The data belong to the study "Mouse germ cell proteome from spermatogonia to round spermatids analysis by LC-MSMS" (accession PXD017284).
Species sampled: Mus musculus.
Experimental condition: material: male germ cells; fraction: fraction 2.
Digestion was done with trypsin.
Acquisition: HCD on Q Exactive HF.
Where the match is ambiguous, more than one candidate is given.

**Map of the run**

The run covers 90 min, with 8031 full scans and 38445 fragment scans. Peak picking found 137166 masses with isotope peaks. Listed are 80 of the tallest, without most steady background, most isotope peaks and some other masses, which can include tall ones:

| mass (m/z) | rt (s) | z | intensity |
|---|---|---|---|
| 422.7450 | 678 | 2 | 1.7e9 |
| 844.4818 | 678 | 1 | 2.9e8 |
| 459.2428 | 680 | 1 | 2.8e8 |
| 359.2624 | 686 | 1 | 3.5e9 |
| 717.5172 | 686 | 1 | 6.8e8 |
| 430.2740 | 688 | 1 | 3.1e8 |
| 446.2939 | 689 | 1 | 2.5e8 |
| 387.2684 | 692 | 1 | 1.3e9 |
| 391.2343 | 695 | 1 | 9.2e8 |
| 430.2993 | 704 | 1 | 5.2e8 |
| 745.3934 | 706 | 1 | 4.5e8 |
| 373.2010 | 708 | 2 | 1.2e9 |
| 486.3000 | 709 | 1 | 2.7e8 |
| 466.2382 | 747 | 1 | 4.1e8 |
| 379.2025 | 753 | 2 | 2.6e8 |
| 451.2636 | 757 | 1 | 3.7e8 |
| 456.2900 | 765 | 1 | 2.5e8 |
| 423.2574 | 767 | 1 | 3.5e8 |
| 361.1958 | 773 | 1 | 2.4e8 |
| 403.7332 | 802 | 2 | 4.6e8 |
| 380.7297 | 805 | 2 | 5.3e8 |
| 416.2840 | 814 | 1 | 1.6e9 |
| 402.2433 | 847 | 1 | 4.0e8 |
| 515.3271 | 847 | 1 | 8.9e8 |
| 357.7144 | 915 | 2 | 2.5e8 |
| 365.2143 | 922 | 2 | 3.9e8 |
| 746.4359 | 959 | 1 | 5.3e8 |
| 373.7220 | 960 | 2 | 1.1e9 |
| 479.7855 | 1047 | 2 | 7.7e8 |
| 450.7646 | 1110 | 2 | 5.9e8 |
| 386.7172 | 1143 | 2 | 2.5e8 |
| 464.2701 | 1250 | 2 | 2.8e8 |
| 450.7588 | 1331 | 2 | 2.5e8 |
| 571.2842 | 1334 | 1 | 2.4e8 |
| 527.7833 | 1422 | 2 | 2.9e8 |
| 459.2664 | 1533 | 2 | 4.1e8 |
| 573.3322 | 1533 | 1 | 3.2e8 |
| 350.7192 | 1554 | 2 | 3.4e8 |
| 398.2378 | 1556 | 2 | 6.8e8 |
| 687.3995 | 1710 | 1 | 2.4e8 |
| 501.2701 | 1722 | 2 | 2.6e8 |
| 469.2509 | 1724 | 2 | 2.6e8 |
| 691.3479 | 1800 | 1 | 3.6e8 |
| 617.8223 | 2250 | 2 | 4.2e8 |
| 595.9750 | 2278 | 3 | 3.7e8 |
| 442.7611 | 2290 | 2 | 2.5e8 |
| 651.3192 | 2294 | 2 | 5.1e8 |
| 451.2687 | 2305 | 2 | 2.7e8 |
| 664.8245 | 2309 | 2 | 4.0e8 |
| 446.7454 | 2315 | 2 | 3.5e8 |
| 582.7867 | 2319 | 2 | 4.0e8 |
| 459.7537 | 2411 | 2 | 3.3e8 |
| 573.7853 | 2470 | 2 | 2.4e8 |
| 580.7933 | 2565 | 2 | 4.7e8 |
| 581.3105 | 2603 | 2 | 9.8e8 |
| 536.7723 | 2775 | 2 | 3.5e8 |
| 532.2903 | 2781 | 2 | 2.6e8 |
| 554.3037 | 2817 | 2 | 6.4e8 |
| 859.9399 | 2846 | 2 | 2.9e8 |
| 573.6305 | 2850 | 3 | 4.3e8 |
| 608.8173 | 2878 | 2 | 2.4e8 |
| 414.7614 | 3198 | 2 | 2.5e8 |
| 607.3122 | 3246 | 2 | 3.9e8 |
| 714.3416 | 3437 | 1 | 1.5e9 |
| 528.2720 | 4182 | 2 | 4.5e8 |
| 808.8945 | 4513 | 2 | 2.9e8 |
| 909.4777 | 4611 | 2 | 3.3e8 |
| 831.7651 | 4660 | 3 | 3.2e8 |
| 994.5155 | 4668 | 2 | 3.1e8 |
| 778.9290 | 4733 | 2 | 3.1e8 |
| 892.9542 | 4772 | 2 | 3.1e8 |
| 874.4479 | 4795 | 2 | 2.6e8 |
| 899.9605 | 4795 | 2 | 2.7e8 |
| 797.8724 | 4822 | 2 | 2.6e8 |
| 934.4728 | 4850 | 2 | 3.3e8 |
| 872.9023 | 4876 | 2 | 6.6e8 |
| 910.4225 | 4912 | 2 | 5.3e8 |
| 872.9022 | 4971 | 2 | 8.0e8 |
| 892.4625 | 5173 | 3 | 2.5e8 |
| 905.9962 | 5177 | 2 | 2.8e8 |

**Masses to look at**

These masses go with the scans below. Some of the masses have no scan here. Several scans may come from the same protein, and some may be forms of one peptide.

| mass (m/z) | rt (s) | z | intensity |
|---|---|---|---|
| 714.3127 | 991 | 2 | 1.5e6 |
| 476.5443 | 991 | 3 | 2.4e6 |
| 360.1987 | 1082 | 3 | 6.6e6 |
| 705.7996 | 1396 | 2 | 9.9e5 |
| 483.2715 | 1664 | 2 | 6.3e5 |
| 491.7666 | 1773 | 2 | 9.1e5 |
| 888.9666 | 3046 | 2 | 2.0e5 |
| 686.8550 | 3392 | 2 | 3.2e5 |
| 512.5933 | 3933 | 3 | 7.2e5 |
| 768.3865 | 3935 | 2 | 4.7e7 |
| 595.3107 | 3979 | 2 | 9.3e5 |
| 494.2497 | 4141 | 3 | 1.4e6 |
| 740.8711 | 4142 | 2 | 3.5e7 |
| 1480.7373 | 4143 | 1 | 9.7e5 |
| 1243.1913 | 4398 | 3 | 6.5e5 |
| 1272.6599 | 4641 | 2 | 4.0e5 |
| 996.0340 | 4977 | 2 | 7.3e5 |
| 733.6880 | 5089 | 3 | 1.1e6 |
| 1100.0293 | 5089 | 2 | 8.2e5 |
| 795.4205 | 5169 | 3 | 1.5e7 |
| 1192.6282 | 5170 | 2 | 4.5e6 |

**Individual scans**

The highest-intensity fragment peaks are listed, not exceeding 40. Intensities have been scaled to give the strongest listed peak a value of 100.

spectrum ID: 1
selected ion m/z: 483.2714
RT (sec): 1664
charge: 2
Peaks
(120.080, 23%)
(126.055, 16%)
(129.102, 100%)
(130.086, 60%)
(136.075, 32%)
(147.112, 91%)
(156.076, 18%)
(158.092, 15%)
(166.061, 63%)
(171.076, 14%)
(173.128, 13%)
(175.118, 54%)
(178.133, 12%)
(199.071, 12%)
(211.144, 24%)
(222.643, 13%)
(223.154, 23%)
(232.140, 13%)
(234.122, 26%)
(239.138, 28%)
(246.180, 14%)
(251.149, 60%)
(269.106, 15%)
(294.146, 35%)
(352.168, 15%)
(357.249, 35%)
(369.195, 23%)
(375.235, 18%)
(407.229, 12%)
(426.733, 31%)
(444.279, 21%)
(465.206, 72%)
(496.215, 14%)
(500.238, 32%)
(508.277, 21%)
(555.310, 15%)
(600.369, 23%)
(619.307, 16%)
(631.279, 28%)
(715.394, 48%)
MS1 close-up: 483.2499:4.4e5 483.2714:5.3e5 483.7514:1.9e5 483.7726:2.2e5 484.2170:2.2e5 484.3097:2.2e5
Peak identities: {"y1-H2O": 129.102, "y1-NH3": 130.086, "y1": 147.112, "y4²⁺": 222.643, "a2": 223.154, "b2": 251.149, "y3": 357.249, "y8²⁺": 426.733, "y4": 444.279, "y6": 600.369, "y7": 715.394}
Peptide call: IHN[+0.9840]VGSPLK
ID confidence: 99%
From: DNA mismatch repair protein Msh6 (Msh6, P54276)

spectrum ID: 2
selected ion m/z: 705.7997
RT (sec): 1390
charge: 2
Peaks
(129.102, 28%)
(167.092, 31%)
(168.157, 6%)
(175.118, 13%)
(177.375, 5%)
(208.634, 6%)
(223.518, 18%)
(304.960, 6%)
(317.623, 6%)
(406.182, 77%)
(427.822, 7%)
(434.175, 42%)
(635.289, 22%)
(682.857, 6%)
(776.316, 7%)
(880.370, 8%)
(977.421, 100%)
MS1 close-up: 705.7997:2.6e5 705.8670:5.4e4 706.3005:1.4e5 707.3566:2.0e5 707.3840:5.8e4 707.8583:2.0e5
Peak identities: {"y1": 175.118, "a4": 406.182, "b4": 434.175, "y6": 635.289, "b7": 776.316, "y8": 880.370, "y9": 977.421}
Peptide call: [-17.0265]-QQGHPNMGGSMQR
ID confidence: 90%
From: Single-stranded DNA-binding protein 3 (Ssbp3, Q9D032)

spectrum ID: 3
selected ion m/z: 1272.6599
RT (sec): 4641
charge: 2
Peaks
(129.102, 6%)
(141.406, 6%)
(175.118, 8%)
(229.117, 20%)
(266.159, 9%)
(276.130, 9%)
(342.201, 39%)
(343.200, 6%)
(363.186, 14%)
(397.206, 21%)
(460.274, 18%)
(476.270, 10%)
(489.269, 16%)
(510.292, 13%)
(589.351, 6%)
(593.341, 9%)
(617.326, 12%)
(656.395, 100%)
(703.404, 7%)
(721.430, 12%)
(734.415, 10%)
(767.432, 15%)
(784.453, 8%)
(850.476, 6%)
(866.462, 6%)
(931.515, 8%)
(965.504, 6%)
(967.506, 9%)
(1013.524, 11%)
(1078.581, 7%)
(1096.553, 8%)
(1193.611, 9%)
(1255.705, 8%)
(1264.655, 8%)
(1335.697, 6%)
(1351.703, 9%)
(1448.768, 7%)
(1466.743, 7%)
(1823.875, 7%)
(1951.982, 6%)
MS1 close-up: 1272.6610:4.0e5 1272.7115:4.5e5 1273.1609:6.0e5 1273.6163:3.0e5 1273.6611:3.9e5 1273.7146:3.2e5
Peak identities: {"y1-H2O": 129.102, "b4": 343.200, "y3": 363.186, "y4": 476.270, "y5": 589.351, "b6": 593.341, "y6": 703.404, "b7": 721.430, "b8": 850.476, "y7": 866.462, "b9": 965.504, "y8": 967.506, "b10": 1078.581, "y9": 1096.553, "b11": 1193.611, "b12": 1264.655, "b13": 1335.697, "y12": 1351.703, "b14": 1448.768, "y13": 1466.743, "y16": 1823.875, "y17": 1951.982}
Peptide call: VSVGIHKEDIDAAIETYNLLSEK
ID confidence: 99%
From: Ribonucleoside-diphosphate reductase large subunit (Rrm1, P07742)

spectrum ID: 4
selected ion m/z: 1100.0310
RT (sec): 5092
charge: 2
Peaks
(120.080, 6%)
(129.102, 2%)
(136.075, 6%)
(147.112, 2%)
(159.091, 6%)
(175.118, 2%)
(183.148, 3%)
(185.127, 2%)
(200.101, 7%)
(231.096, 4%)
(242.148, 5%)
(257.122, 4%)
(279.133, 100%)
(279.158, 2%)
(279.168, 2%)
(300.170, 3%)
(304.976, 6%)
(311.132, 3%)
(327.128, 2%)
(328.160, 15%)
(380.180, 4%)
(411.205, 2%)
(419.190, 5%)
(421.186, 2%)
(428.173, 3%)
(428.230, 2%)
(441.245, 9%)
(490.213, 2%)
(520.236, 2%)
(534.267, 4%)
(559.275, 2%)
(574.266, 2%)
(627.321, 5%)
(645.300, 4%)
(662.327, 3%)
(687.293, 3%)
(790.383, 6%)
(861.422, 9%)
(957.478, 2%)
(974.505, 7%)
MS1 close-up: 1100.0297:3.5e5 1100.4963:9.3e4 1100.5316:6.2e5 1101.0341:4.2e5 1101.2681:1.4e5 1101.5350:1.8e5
Peak identities: {"imm. Y": 136.075, "imm. W": 159.091, "internal-AI": 185.127, "b2": 200.101, "internal-TE": 231.096, "internal-QL": 242.148, "internal-QQ": 257.122, "y2": 279.133, "internal-LW": 300.170, "b3-NH3": 311.132, "b3": 328.160, "y3": 380.180, "y4-H2O": 419.190, "internal-WYA": 421.186, "internal-QLW": 428.230, "b4": 441.245, "y5-H2O": 520.236, "internal-LWYA": 534.267, "b5": 627.321, "b6": 790.383, "b7": 861.422, "b8-NH3": 957.478, "b8": 974.505}
Peptide call: AQQLWYAIIESQTETGTPY
ID confidence: 99%
From: Ribonucleoside-diphosphate reductase large subunit (Rrm1, P07742)

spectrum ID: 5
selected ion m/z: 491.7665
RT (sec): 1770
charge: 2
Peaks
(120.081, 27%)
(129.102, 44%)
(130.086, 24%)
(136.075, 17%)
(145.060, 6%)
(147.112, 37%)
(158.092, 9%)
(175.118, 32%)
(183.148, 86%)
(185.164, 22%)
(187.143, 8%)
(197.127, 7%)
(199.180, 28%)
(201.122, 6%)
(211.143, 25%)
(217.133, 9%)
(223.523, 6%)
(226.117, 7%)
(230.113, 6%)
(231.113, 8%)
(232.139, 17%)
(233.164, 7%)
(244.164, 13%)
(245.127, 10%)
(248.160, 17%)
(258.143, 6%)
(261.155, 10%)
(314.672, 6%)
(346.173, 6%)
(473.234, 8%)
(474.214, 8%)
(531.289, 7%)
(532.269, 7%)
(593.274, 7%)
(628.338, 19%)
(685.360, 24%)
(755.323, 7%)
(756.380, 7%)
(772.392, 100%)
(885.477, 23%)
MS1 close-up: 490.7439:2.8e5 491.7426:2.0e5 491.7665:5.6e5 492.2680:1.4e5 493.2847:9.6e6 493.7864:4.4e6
Peak identities: {"internal-SG": 145.060, "y1-NH3": 158.092, "y1": 175.118, "a2": 183.148, "internal-LS": 201.122, "b2": 211.143, "y2": 232.139, "internal-LSG": 258.143, "y6²⁺": 314.672, "y5": 531.289, "y6": 628.338, "y7": 685.360, "y8": 772.392, "y9": 885.477}
Peptide call: PLSGPGIEGR
ID confidence: 99%
From: Rho guanine nucleotide exchange factor 17 (Arhgef17, Q80U35)

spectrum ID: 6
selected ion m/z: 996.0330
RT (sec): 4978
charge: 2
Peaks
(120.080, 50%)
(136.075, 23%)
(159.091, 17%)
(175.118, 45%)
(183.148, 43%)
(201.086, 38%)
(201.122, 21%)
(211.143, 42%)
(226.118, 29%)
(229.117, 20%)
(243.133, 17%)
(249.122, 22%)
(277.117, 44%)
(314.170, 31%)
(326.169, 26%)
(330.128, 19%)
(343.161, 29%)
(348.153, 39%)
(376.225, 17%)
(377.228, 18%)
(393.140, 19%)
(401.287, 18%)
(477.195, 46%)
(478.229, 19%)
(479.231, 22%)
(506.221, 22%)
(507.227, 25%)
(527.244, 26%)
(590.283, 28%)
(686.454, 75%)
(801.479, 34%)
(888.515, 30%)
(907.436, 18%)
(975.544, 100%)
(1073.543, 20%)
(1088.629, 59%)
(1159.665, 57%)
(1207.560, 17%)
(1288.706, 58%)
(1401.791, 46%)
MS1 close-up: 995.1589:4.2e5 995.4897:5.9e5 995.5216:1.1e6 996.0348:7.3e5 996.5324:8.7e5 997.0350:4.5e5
Peak identities: {"imm. F": 120.080, "y1": 175.118, "internal-EA": 201.086, "internal-IS": 201.122, "internal-EI": 243.133, "a2": 249.122, "b2": 277.117, "internal-AEI": 314.170, "internal-EAE": 330.128, "b3": 348.153, "y3": 401.287, "b4": 477.195, "b5": 590.283, "y6": 686.454, "y7": 801.479, "y8": 888.515, "y9": 975.544, "y10": 1088.629, "y11": 1159.665, "y12": 1288.706, "y13": 1401.791}
Peptide call: FEAEILEAISSN[+0.9840]SVVIIR
ID confidence: 99%
From: ATP-dependent RNA helicase A (Dhx9, O70133)

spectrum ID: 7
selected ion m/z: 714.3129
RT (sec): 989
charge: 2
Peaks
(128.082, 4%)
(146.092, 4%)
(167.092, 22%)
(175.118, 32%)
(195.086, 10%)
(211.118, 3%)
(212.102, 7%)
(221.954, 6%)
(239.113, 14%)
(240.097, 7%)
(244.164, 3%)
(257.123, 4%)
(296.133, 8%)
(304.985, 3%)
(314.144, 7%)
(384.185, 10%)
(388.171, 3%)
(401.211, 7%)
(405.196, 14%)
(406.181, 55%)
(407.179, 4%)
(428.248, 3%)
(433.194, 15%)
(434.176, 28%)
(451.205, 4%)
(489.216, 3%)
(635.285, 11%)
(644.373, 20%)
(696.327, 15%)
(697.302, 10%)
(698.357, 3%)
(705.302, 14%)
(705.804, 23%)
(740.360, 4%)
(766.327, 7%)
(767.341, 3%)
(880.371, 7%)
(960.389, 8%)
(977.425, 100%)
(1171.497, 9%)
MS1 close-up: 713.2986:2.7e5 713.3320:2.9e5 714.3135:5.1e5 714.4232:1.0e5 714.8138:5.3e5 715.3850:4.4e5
Against scan 2, this peptide measures about 17.03 Da heavier. Shared peaks include scan 2's y1, y6, y8 and y9. Moved by the same mass: scan 2's b4 to 451.205.
Peak identities: {"internal-GH-CO": 167.092, "y1": 175.118, "internal-GH": 195.086, "internal-PN": 212.102, "b2-H2O": 239.113, "b2-NH3": 240.097, "b2": 257.123, "b3-H2O": 296.133, "b3": 314.144, "b7-H2O²⁺": 388.171, "internal-GHPN": 406.181, "b4-H2O": 433.194, "b4-NH3": 434.176, "b4": 451.205, "y9²⁺": 489.216, "y6": 635.285, "precursor-H2O²⁺": 705.302, "precursor-NH3²⁺": 705.804, "y7": 766.327, "y8": 880.371, "y9-NH3": 960.389, "y9": 977.425, "y11": 1171.497}
Peptide call: QQGHPNMGGSMQR
ID confidence: 99%
From: Single-stranded DNA-binding protein 3 (Ssbp3, Q9D032)

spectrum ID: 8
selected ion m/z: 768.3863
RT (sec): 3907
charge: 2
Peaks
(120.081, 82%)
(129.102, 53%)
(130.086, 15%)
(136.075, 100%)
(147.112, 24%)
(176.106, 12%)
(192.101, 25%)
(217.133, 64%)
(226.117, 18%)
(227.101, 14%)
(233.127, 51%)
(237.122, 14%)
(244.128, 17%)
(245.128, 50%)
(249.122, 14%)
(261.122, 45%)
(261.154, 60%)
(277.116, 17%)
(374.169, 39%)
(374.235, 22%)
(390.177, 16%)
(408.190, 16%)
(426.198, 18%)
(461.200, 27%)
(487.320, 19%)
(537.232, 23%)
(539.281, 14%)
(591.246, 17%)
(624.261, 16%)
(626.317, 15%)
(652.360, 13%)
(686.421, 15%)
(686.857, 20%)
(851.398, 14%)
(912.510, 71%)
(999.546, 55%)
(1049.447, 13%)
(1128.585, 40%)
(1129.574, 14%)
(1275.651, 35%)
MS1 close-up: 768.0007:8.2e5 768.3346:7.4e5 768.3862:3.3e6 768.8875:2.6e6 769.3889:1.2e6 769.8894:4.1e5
Peak identities: {"imm. F": 120.081, "y1-H2O": 129.102, "y1-NH3": 130.086, "imm. Y": 136.075, "y1": 147.112, "internal-PF-CO": 217.133, "internal-PE": 227.101, "a2": 233.127, "y2-NH3": 244.128, "internal-PF": 245.128, "internal-FE-CO": 249.122, "b2": 261.122, "y2": 261.154, "internal-FE": 277.116, "internal-PFE": 374.169, "y3": 374.235, "b3-H2O": 390.177, "b3": 408.190, "internal-PEAQ": 426.198, "internal-PFES": 461.200, "y4": 487.320, "b4": 537.232, "internal-PEAQL": 539.281, "b5": 624.261, "internal-PEAQLL": 652.360, "y6": 686.421, "y12²⁺": 686.857, "y8": 912.510, "y9": 999.546, "b9": 1049.447, "y10": 1128.585}
Peptide call: YPFESPEAQLLNK
ID confidence: 99%
From: Ribonucleoside-diphosphate reductase large subunit (Rrm1, P07742)

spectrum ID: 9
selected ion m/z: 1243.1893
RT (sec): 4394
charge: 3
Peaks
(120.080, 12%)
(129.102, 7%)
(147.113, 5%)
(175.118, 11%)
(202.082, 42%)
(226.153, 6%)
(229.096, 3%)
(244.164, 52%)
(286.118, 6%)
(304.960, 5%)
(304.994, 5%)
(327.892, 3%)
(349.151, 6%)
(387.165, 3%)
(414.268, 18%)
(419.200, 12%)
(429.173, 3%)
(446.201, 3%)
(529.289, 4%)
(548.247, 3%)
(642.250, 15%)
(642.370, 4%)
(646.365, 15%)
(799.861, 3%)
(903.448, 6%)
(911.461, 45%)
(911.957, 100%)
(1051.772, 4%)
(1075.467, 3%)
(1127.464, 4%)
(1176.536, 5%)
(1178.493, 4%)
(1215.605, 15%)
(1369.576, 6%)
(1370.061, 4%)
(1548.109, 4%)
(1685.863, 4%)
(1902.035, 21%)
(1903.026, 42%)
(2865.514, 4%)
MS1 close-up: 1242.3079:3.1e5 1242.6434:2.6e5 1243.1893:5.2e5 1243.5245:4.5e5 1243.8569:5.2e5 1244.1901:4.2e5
Peak identities: {"imm. F": 120.080, "y1-H2O": 129.102, "y1": 147.113, "b2": 202.082, "y2-H2O": 226.153, "y2": 244.164, "internal-PMG": 286.118, "b3": 349.151, "y4": 414.268, "b4-NH3": 429.173, "b4": 446.201, "y5": 529.289, "y6": 642.370, "y16²⁺": 799.861, "y21²⁺": 1075.467, "b12-NH3": 1127.464, "y13": 1215.605}
Peptide call: SNFPMGPGSDGPMGGMGGMEPHHMN[+0.9840]GSLGSGDIDGLPK at M+1
ID confidence: 90%
From: Single-stranded DNA-binding protein 3 (Ssbp3, Q9D032)

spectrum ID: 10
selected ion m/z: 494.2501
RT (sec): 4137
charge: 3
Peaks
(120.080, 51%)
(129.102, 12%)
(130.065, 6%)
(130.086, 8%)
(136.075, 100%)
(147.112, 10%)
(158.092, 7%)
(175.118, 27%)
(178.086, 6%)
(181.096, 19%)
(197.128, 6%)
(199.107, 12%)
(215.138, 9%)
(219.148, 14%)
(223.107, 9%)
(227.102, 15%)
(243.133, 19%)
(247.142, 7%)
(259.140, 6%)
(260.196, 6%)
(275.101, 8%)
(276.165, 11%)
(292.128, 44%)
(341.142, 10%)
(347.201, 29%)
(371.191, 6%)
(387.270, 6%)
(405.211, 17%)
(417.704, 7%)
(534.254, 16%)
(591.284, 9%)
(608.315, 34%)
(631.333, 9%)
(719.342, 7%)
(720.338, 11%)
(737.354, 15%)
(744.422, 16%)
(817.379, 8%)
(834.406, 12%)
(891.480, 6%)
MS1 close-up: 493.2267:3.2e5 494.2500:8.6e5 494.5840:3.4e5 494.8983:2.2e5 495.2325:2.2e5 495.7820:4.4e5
Peak identities: {"imm. F": 120.080, "imm. Y": 136.075, "y1-NH3": 158.092, "y1": 175.118, "internal-PE-CO": 199.107, "internal-LE-CO": 215.138, "internal-PE": 227.102, "internal-LE": 243.133, "y2-NH3": 259.140, "b2-NH3": 275.101, "y2": 276.165, "b2": 292.128, "internal-PEN": 341.142, "y3": 347.201, "internal-QLE": 371.191, "b3": 405.211, "y7²⁺": 417.704, "b4": 534.254, "y5-NH3": 591.284, "y5": 608.315, "y6-H2O": 719.342, "y6": 737.354, "y7-NH3": 817.379, "y7": 834.406}
Peptide call: YQLEIPENFATR
ID confidence: 99%
From: DNA mismatch repair protein Msh6 (Msh6, P54276)

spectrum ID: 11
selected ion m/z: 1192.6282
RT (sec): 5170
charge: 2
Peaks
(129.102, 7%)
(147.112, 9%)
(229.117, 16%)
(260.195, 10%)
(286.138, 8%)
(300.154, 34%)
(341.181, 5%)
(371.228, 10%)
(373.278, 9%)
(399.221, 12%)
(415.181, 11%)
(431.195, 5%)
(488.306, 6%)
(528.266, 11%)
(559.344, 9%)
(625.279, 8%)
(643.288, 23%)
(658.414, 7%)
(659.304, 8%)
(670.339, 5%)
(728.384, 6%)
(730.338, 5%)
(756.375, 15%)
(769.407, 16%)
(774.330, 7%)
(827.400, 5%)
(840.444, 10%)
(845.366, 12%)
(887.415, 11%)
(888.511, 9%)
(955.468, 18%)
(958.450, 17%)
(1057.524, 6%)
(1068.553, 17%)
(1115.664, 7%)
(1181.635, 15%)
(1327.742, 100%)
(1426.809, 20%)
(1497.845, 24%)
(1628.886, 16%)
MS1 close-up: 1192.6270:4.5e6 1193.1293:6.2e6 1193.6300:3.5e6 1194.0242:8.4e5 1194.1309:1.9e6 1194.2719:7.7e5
Peak identities: {"y1-H2O": 129.102, "y1": 147.112, "b2": 229.117, "y2": 260.195, "internal-DAV": 286.138, "b3": 300.154, "internal-PDK": 341.181, "a4": 371.228, "y3": 373.278, "b4": 399.221, "internal-DAVE": 415.181, "internal-DLMA": 431.195, "y4": 488.306, "b5": 528.266, "y5": 559.344, "b6-H2O": 625.279, "b6": 643.288, "y6": 658.414, "internal-PDKVTE": 670.339, "a7": 728.384, "b7": 756.375, "b8": 887.415, "b9": 958.450, "b10": 1057.524, "y10": 1115.664, "y12": 1327.742, "y13": 1426.809, "y14": 1497.845, "y15": 1628.886}
Peptide call: LDAVEDLMAVPDKVTEVADLLK
ID confidence: 99%
From: DNA mismatch repair protein Msh6 (Msh6, P54276)

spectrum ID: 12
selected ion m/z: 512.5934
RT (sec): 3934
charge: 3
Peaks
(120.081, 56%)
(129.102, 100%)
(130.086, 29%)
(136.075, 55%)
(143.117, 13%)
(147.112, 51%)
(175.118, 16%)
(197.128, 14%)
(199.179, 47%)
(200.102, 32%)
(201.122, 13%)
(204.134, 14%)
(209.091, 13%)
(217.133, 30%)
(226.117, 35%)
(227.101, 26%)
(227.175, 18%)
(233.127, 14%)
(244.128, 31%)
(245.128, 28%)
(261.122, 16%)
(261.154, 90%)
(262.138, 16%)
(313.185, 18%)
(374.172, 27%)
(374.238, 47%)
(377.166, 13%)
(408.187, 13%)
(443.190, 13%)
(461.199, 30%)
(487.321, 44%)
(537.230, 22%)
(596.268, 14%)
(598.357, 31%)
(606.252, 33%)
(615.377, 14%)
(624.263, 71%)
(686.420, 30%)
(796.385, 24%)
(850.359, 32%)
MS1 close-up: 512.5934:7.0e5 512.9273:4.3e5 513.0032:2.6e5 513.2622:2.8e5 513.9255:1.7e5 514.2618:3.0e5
The same neutral mass as scan 8, at another charge and at about the same time. Shared peaks include scan 8's b3, b4, b5, y1, y2, y3, y4 and y6.
Peak identities: {"imm. F": 120.081, "y1-H2O": 129.102, "y1-NH3": 130.086, "imm. Y": 136.075, "y1": 147.112, "internal-LL-CO": 199.179, "internal-AQ": 200.102, "internal-PE-H2O": 209.091, "internal-PF-CO": 217.133, "internal-PE": 227.101, "internal-LL": 227.175, "a2": 233.127, "y2-NH3": 244.128, "internal-PF": 245.128, "b2": 261.122, "y2": 261.154, "internal-AQL": 313.185, "internal-PFE": 374.172, "y3": 374.238, "b3": 408.187, "internal-PFES": 461.199, "y4": 487.321, "b4": 537.230, "a5": 596.268, "y5-NH3": 598.357, "b5-H2O": 606.252, "y5": 615.377, "b5": 624.263, "y6": 686.420, "b7": 850.359}
Peptide call: YPFESPEAQLLNK
ID confidence: 95%
From: Ribonucleoside-diphosphate reductase large subunit (Rrm1, P07742)

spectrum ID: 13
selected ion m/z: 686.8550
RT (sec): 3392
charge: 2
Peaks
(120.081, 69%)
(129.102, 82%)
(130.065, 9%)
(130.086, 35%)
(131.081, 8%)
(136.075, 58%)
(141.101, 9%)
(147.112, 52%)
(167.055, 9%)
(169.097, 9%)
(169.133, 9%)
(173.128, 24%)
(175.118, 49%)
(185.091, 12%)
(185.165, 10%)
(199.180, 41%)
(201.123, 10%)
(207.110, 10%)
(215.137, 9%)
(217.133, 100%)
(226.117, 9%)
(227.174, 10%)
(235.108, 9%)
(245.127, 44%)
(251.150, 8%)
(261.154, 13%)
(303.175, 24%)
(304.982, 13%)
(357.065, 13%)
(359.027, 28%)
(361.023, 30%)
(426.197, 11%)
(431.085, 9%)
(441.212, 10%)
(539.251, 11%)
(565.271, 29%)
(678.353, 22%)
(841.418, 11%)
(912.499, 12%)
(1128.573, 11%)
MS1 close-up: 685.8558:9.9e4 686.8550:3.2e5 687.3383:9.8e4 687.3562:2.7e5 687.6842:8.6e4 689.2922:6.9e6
Against scan 8, the neutral mass is about 163.06 Da lighter. The peaks in common include that scan's y1, y2, y8 and y10. Shifted by that mass: that scan's b3 to 245.127 (b2 here).
Peak identities: {"imm. F": 120.081, "y1-H2O": 129.102, "y1-NH3": 130.086, "y1": 147.112, "a2": 217.133, "b2": 245.127, "y2": 261.154, "internal-PEAQ": 426.197, "precursor-NH3²⁺": 678.353, "y8": 912.499, "y10": 1128.573}
Peptide call: PFESPEAQLLNK
ID confidence: 60%
Also possible: other (40%)
From: Ribonucleoside-diphosphate reductase large subunit (Rrm1, P07742), if the peptide is right

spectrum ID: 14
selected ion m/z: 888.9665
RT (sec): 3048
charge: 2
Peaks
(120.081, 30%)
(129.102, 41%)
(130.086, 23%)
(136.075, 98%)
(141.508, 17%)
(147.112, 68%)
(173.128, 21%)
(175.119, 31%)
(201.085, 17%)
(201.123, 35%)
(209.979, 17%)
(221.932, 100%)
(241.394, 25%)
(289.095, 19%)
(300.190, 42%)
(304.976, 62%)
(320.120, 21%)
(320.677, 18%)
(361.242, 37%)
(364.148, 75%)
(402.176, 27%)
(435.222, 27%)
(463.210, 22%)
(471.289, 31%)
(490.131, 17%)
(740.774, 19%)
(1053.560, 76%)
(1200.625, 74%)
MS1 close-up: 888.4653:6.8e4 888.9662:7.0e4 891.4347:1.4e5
Peak identities: {"imm. F": 120.081, "y1-H2O": 129.102, "y1-NH3": 130.086, "imm. Y": 136.075, "y1": 147.112, "b2": 201.085, "b3": 364.148, "a4": 435.222, "b4": 463.210, "y4": 471.289, "y9": 1053.560, "y10": 1200.625}
Peptide call: EAYVIFPQNDKPQVK at M+1
ID confidence: 99%
From: Pleckstrin homology domain-containing family G member 2 (Plekhg2, Q6KAU7)

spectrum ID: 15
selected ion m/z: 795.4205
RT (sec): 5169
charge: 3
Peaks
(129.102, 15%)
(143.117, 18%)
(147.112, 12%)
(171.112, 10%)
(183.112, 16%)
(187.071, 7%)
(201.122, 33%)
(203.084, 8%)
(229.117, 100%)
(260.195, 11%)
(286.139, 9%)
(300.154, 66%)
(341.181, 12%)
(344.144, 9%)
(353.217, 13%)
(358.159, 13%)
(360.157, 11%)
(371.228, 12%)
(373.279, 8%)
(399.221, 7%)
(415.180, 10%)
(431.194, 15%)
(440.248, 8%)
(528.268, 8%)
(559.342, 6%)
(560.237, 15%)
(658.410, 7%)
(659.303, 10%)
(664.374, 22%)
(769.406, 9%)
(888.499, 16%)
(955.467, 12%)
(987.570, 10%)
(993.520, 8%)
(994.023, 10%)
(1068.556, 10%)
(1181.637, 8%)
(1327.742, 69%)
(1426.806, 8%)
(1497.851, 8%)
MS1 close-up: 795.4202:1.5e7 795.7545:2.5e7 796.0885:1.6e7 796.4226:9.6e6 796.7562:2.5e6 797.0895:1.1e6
Same neutral mass as scan 11, in a different charge state and at about the same time. Recurring here: that scan's y1, y2, y3, y5, y6, y12, y13 and y14.
Peak identities: {"y1-H2O": 129.102, "internal-AV-CO": 143.117, "y1": 147.112, "internal-AV": 171.112, "internal-DA": 187.071, "a2": 201.122, "internal-MA": 203.084, "b2": 229.117, "y2": 260.195, "internal-DAV": 286.139, "b3": 300.154, "internal-PDK": 341.181, "internal-VED": 344.144, "internal-EDL": 358.159, "internal-DLM": 360.157, "a4": 371.228, "y3": 373.279, "b4": 399.221, "internal-DAVE": 415.180, "internal-DLMA": 431.194, "internal-VPDK": 440.248, "b5": 528.268, "y5": 559.342, "y6": 658.410, "y12²⁺": 664.374, "y8": 888.499, "y9": 987.570, "y18²⁺": 993.520, "y18²⁺ M+1": 994.023, "y12": 1327.742, "y13": 1426.806, "y14": 1497.851}
Peptide call: LDAVEDLMAVPDKVTEVADLLK
ID confidence: 99%
From: DNA mismatch repair protein Msh6 (Msh6, P54276)

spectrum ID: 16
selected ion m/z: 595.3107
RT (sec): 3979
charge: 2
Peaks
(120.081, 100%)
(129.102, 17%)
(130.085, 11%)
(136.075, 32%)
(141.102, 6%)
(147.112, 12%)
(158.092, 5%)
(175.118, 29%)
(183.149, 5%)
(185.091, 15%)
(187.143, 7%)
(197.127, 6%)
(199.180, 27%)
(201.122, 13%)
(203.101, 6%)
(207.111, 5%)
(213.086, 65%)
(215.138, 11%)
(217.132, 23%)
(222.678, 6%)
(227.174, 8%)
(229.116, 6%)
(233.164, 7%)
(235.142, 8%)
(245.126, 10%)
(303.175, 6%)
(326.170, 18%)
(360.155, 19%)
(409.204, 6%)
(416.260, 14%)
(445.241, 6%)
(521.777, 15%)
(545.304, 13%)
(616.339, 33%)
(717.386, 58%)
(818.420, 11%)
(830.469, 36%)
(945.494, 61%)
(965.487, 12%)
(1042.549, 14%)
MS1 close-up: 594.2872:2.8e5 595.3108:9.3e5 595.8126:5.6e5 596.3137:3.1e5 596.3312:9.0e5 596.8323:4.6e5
Peak identities: {"imm. F": 120.081, "y1-NH3": 158.092, "y1": 175.118, "internal-PD-CO": 185.091, "internal-LT-CO": 187.143, "internal-LT-H2O": 197.127, "internal-DL-CO": 201.122, "internal-PD": 213.086, "internal-LT": 215.138, "a2": 217.132, "internal-DL": 229.116, "b2": 245.126, "y2": 303.175, "internal-PDL": 326.170, "b3": 360.155, "y3": 416.260, "y9²⁺": 521.777, "y4": 545.304, "y5": 616.339, "y6": 717.386, "y7": 830.469, "y8": 945.494, "y9": 1042.549}
Peptide call: FPDLTAELQR
ID confidence: 99%
From: DNA mismatch repair protein Msh6 (Msh6, P54276)

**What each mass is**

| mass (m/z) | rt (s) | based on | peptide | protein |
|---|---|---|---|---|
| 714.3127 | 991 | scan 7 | QQGHPNMGGSMQR | Ssbp3 |
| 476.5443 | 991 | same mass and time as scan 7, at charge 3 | QQGHPNMGGSMQR | Ssbp3 |
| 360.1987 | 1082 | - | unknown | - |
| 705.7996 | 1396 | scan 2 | [-17.0265]-QQGHPNMGGSMQR | Ssbp3 |
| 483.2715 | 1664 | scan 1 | IHN[+0.9840]VGSPLK | Msh6 |
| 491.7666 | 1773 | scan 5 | PLSGPGIEGR | Arhgef17 |
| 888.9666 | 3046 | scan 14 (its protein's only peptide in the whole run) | EAYVIFPQNDKPQVK at M+1 | Plekhg2 (rests on one peptide) |
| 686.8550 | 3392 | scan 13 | PFESPEAQLLNK (uncertain) | Rrm1, if the peptide is right |
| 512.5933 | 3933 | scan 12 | YPFESPEAQLLNK | Rrm1 |
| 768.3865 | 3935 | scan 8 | YPFESPEAQLLNK | Rrm1 |
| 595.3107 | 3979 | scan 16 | FPDLTAELQR | Msh6 |
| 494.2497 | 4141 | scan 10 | YQLEIPENFATR | Msh6 |
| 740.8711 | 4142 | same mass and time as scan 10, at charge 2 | YQLEIPENFATR | Msh6 |
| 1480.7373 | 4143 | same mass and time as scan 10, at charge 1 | YQLEIPENFATR | Msh6 |
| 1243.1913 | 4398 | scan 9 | SNFPMGPGSDGPMGGMGGMEPHHMN[+0.9840]GSLGSGDIDGLPK at M+1 | Ssbp3 |
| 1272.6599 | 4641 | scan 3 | VSVGIHKEDIDAAIETYNLLSEK | Rrm1 |
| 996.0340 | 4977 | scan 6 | FEAEILEAISSN[+0.9840]SVVIIR | Dhx9 |
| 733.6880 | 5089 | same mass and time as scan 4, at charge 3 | AQQLWYAIIESQTETGTPY | Rrm1 |
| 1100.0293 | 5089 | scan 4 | AQQLWYAIIESQTETGTPY | Rrm1 |
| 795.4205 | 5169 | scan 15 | LDAVEDLMAVPDKVTEVADLLK | Msh6 |
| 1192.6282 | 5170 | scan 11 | LDAVEDLMAVPDKVTEVADLLK | Msh6 |

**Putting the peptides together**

- Scans 1, 10, 11, 15 and 16: 4 peptides of DNA mismatch repair protein Msh6 (Msh6, P54276). These scans cover residues 789-810, 822-830, 899-908 and 974-985 of its 1358 residues.
- Scans 2, 7 and 9: 2 peptides of Single-stranded DNA-binding protein 3 (Ssbp3, Q9D032). These scans cover residues 190-202 and 308-345 of its 388 residues.
- Scans 3, 4, 8 and 12: 3 peptides of Ribonucleoside-diphosphate reductase large subunit (Rrm1, P07742). These scans cover residues 174-196, 386-404 and 517-529 of its 792 residues. Scan 13 may belong here too.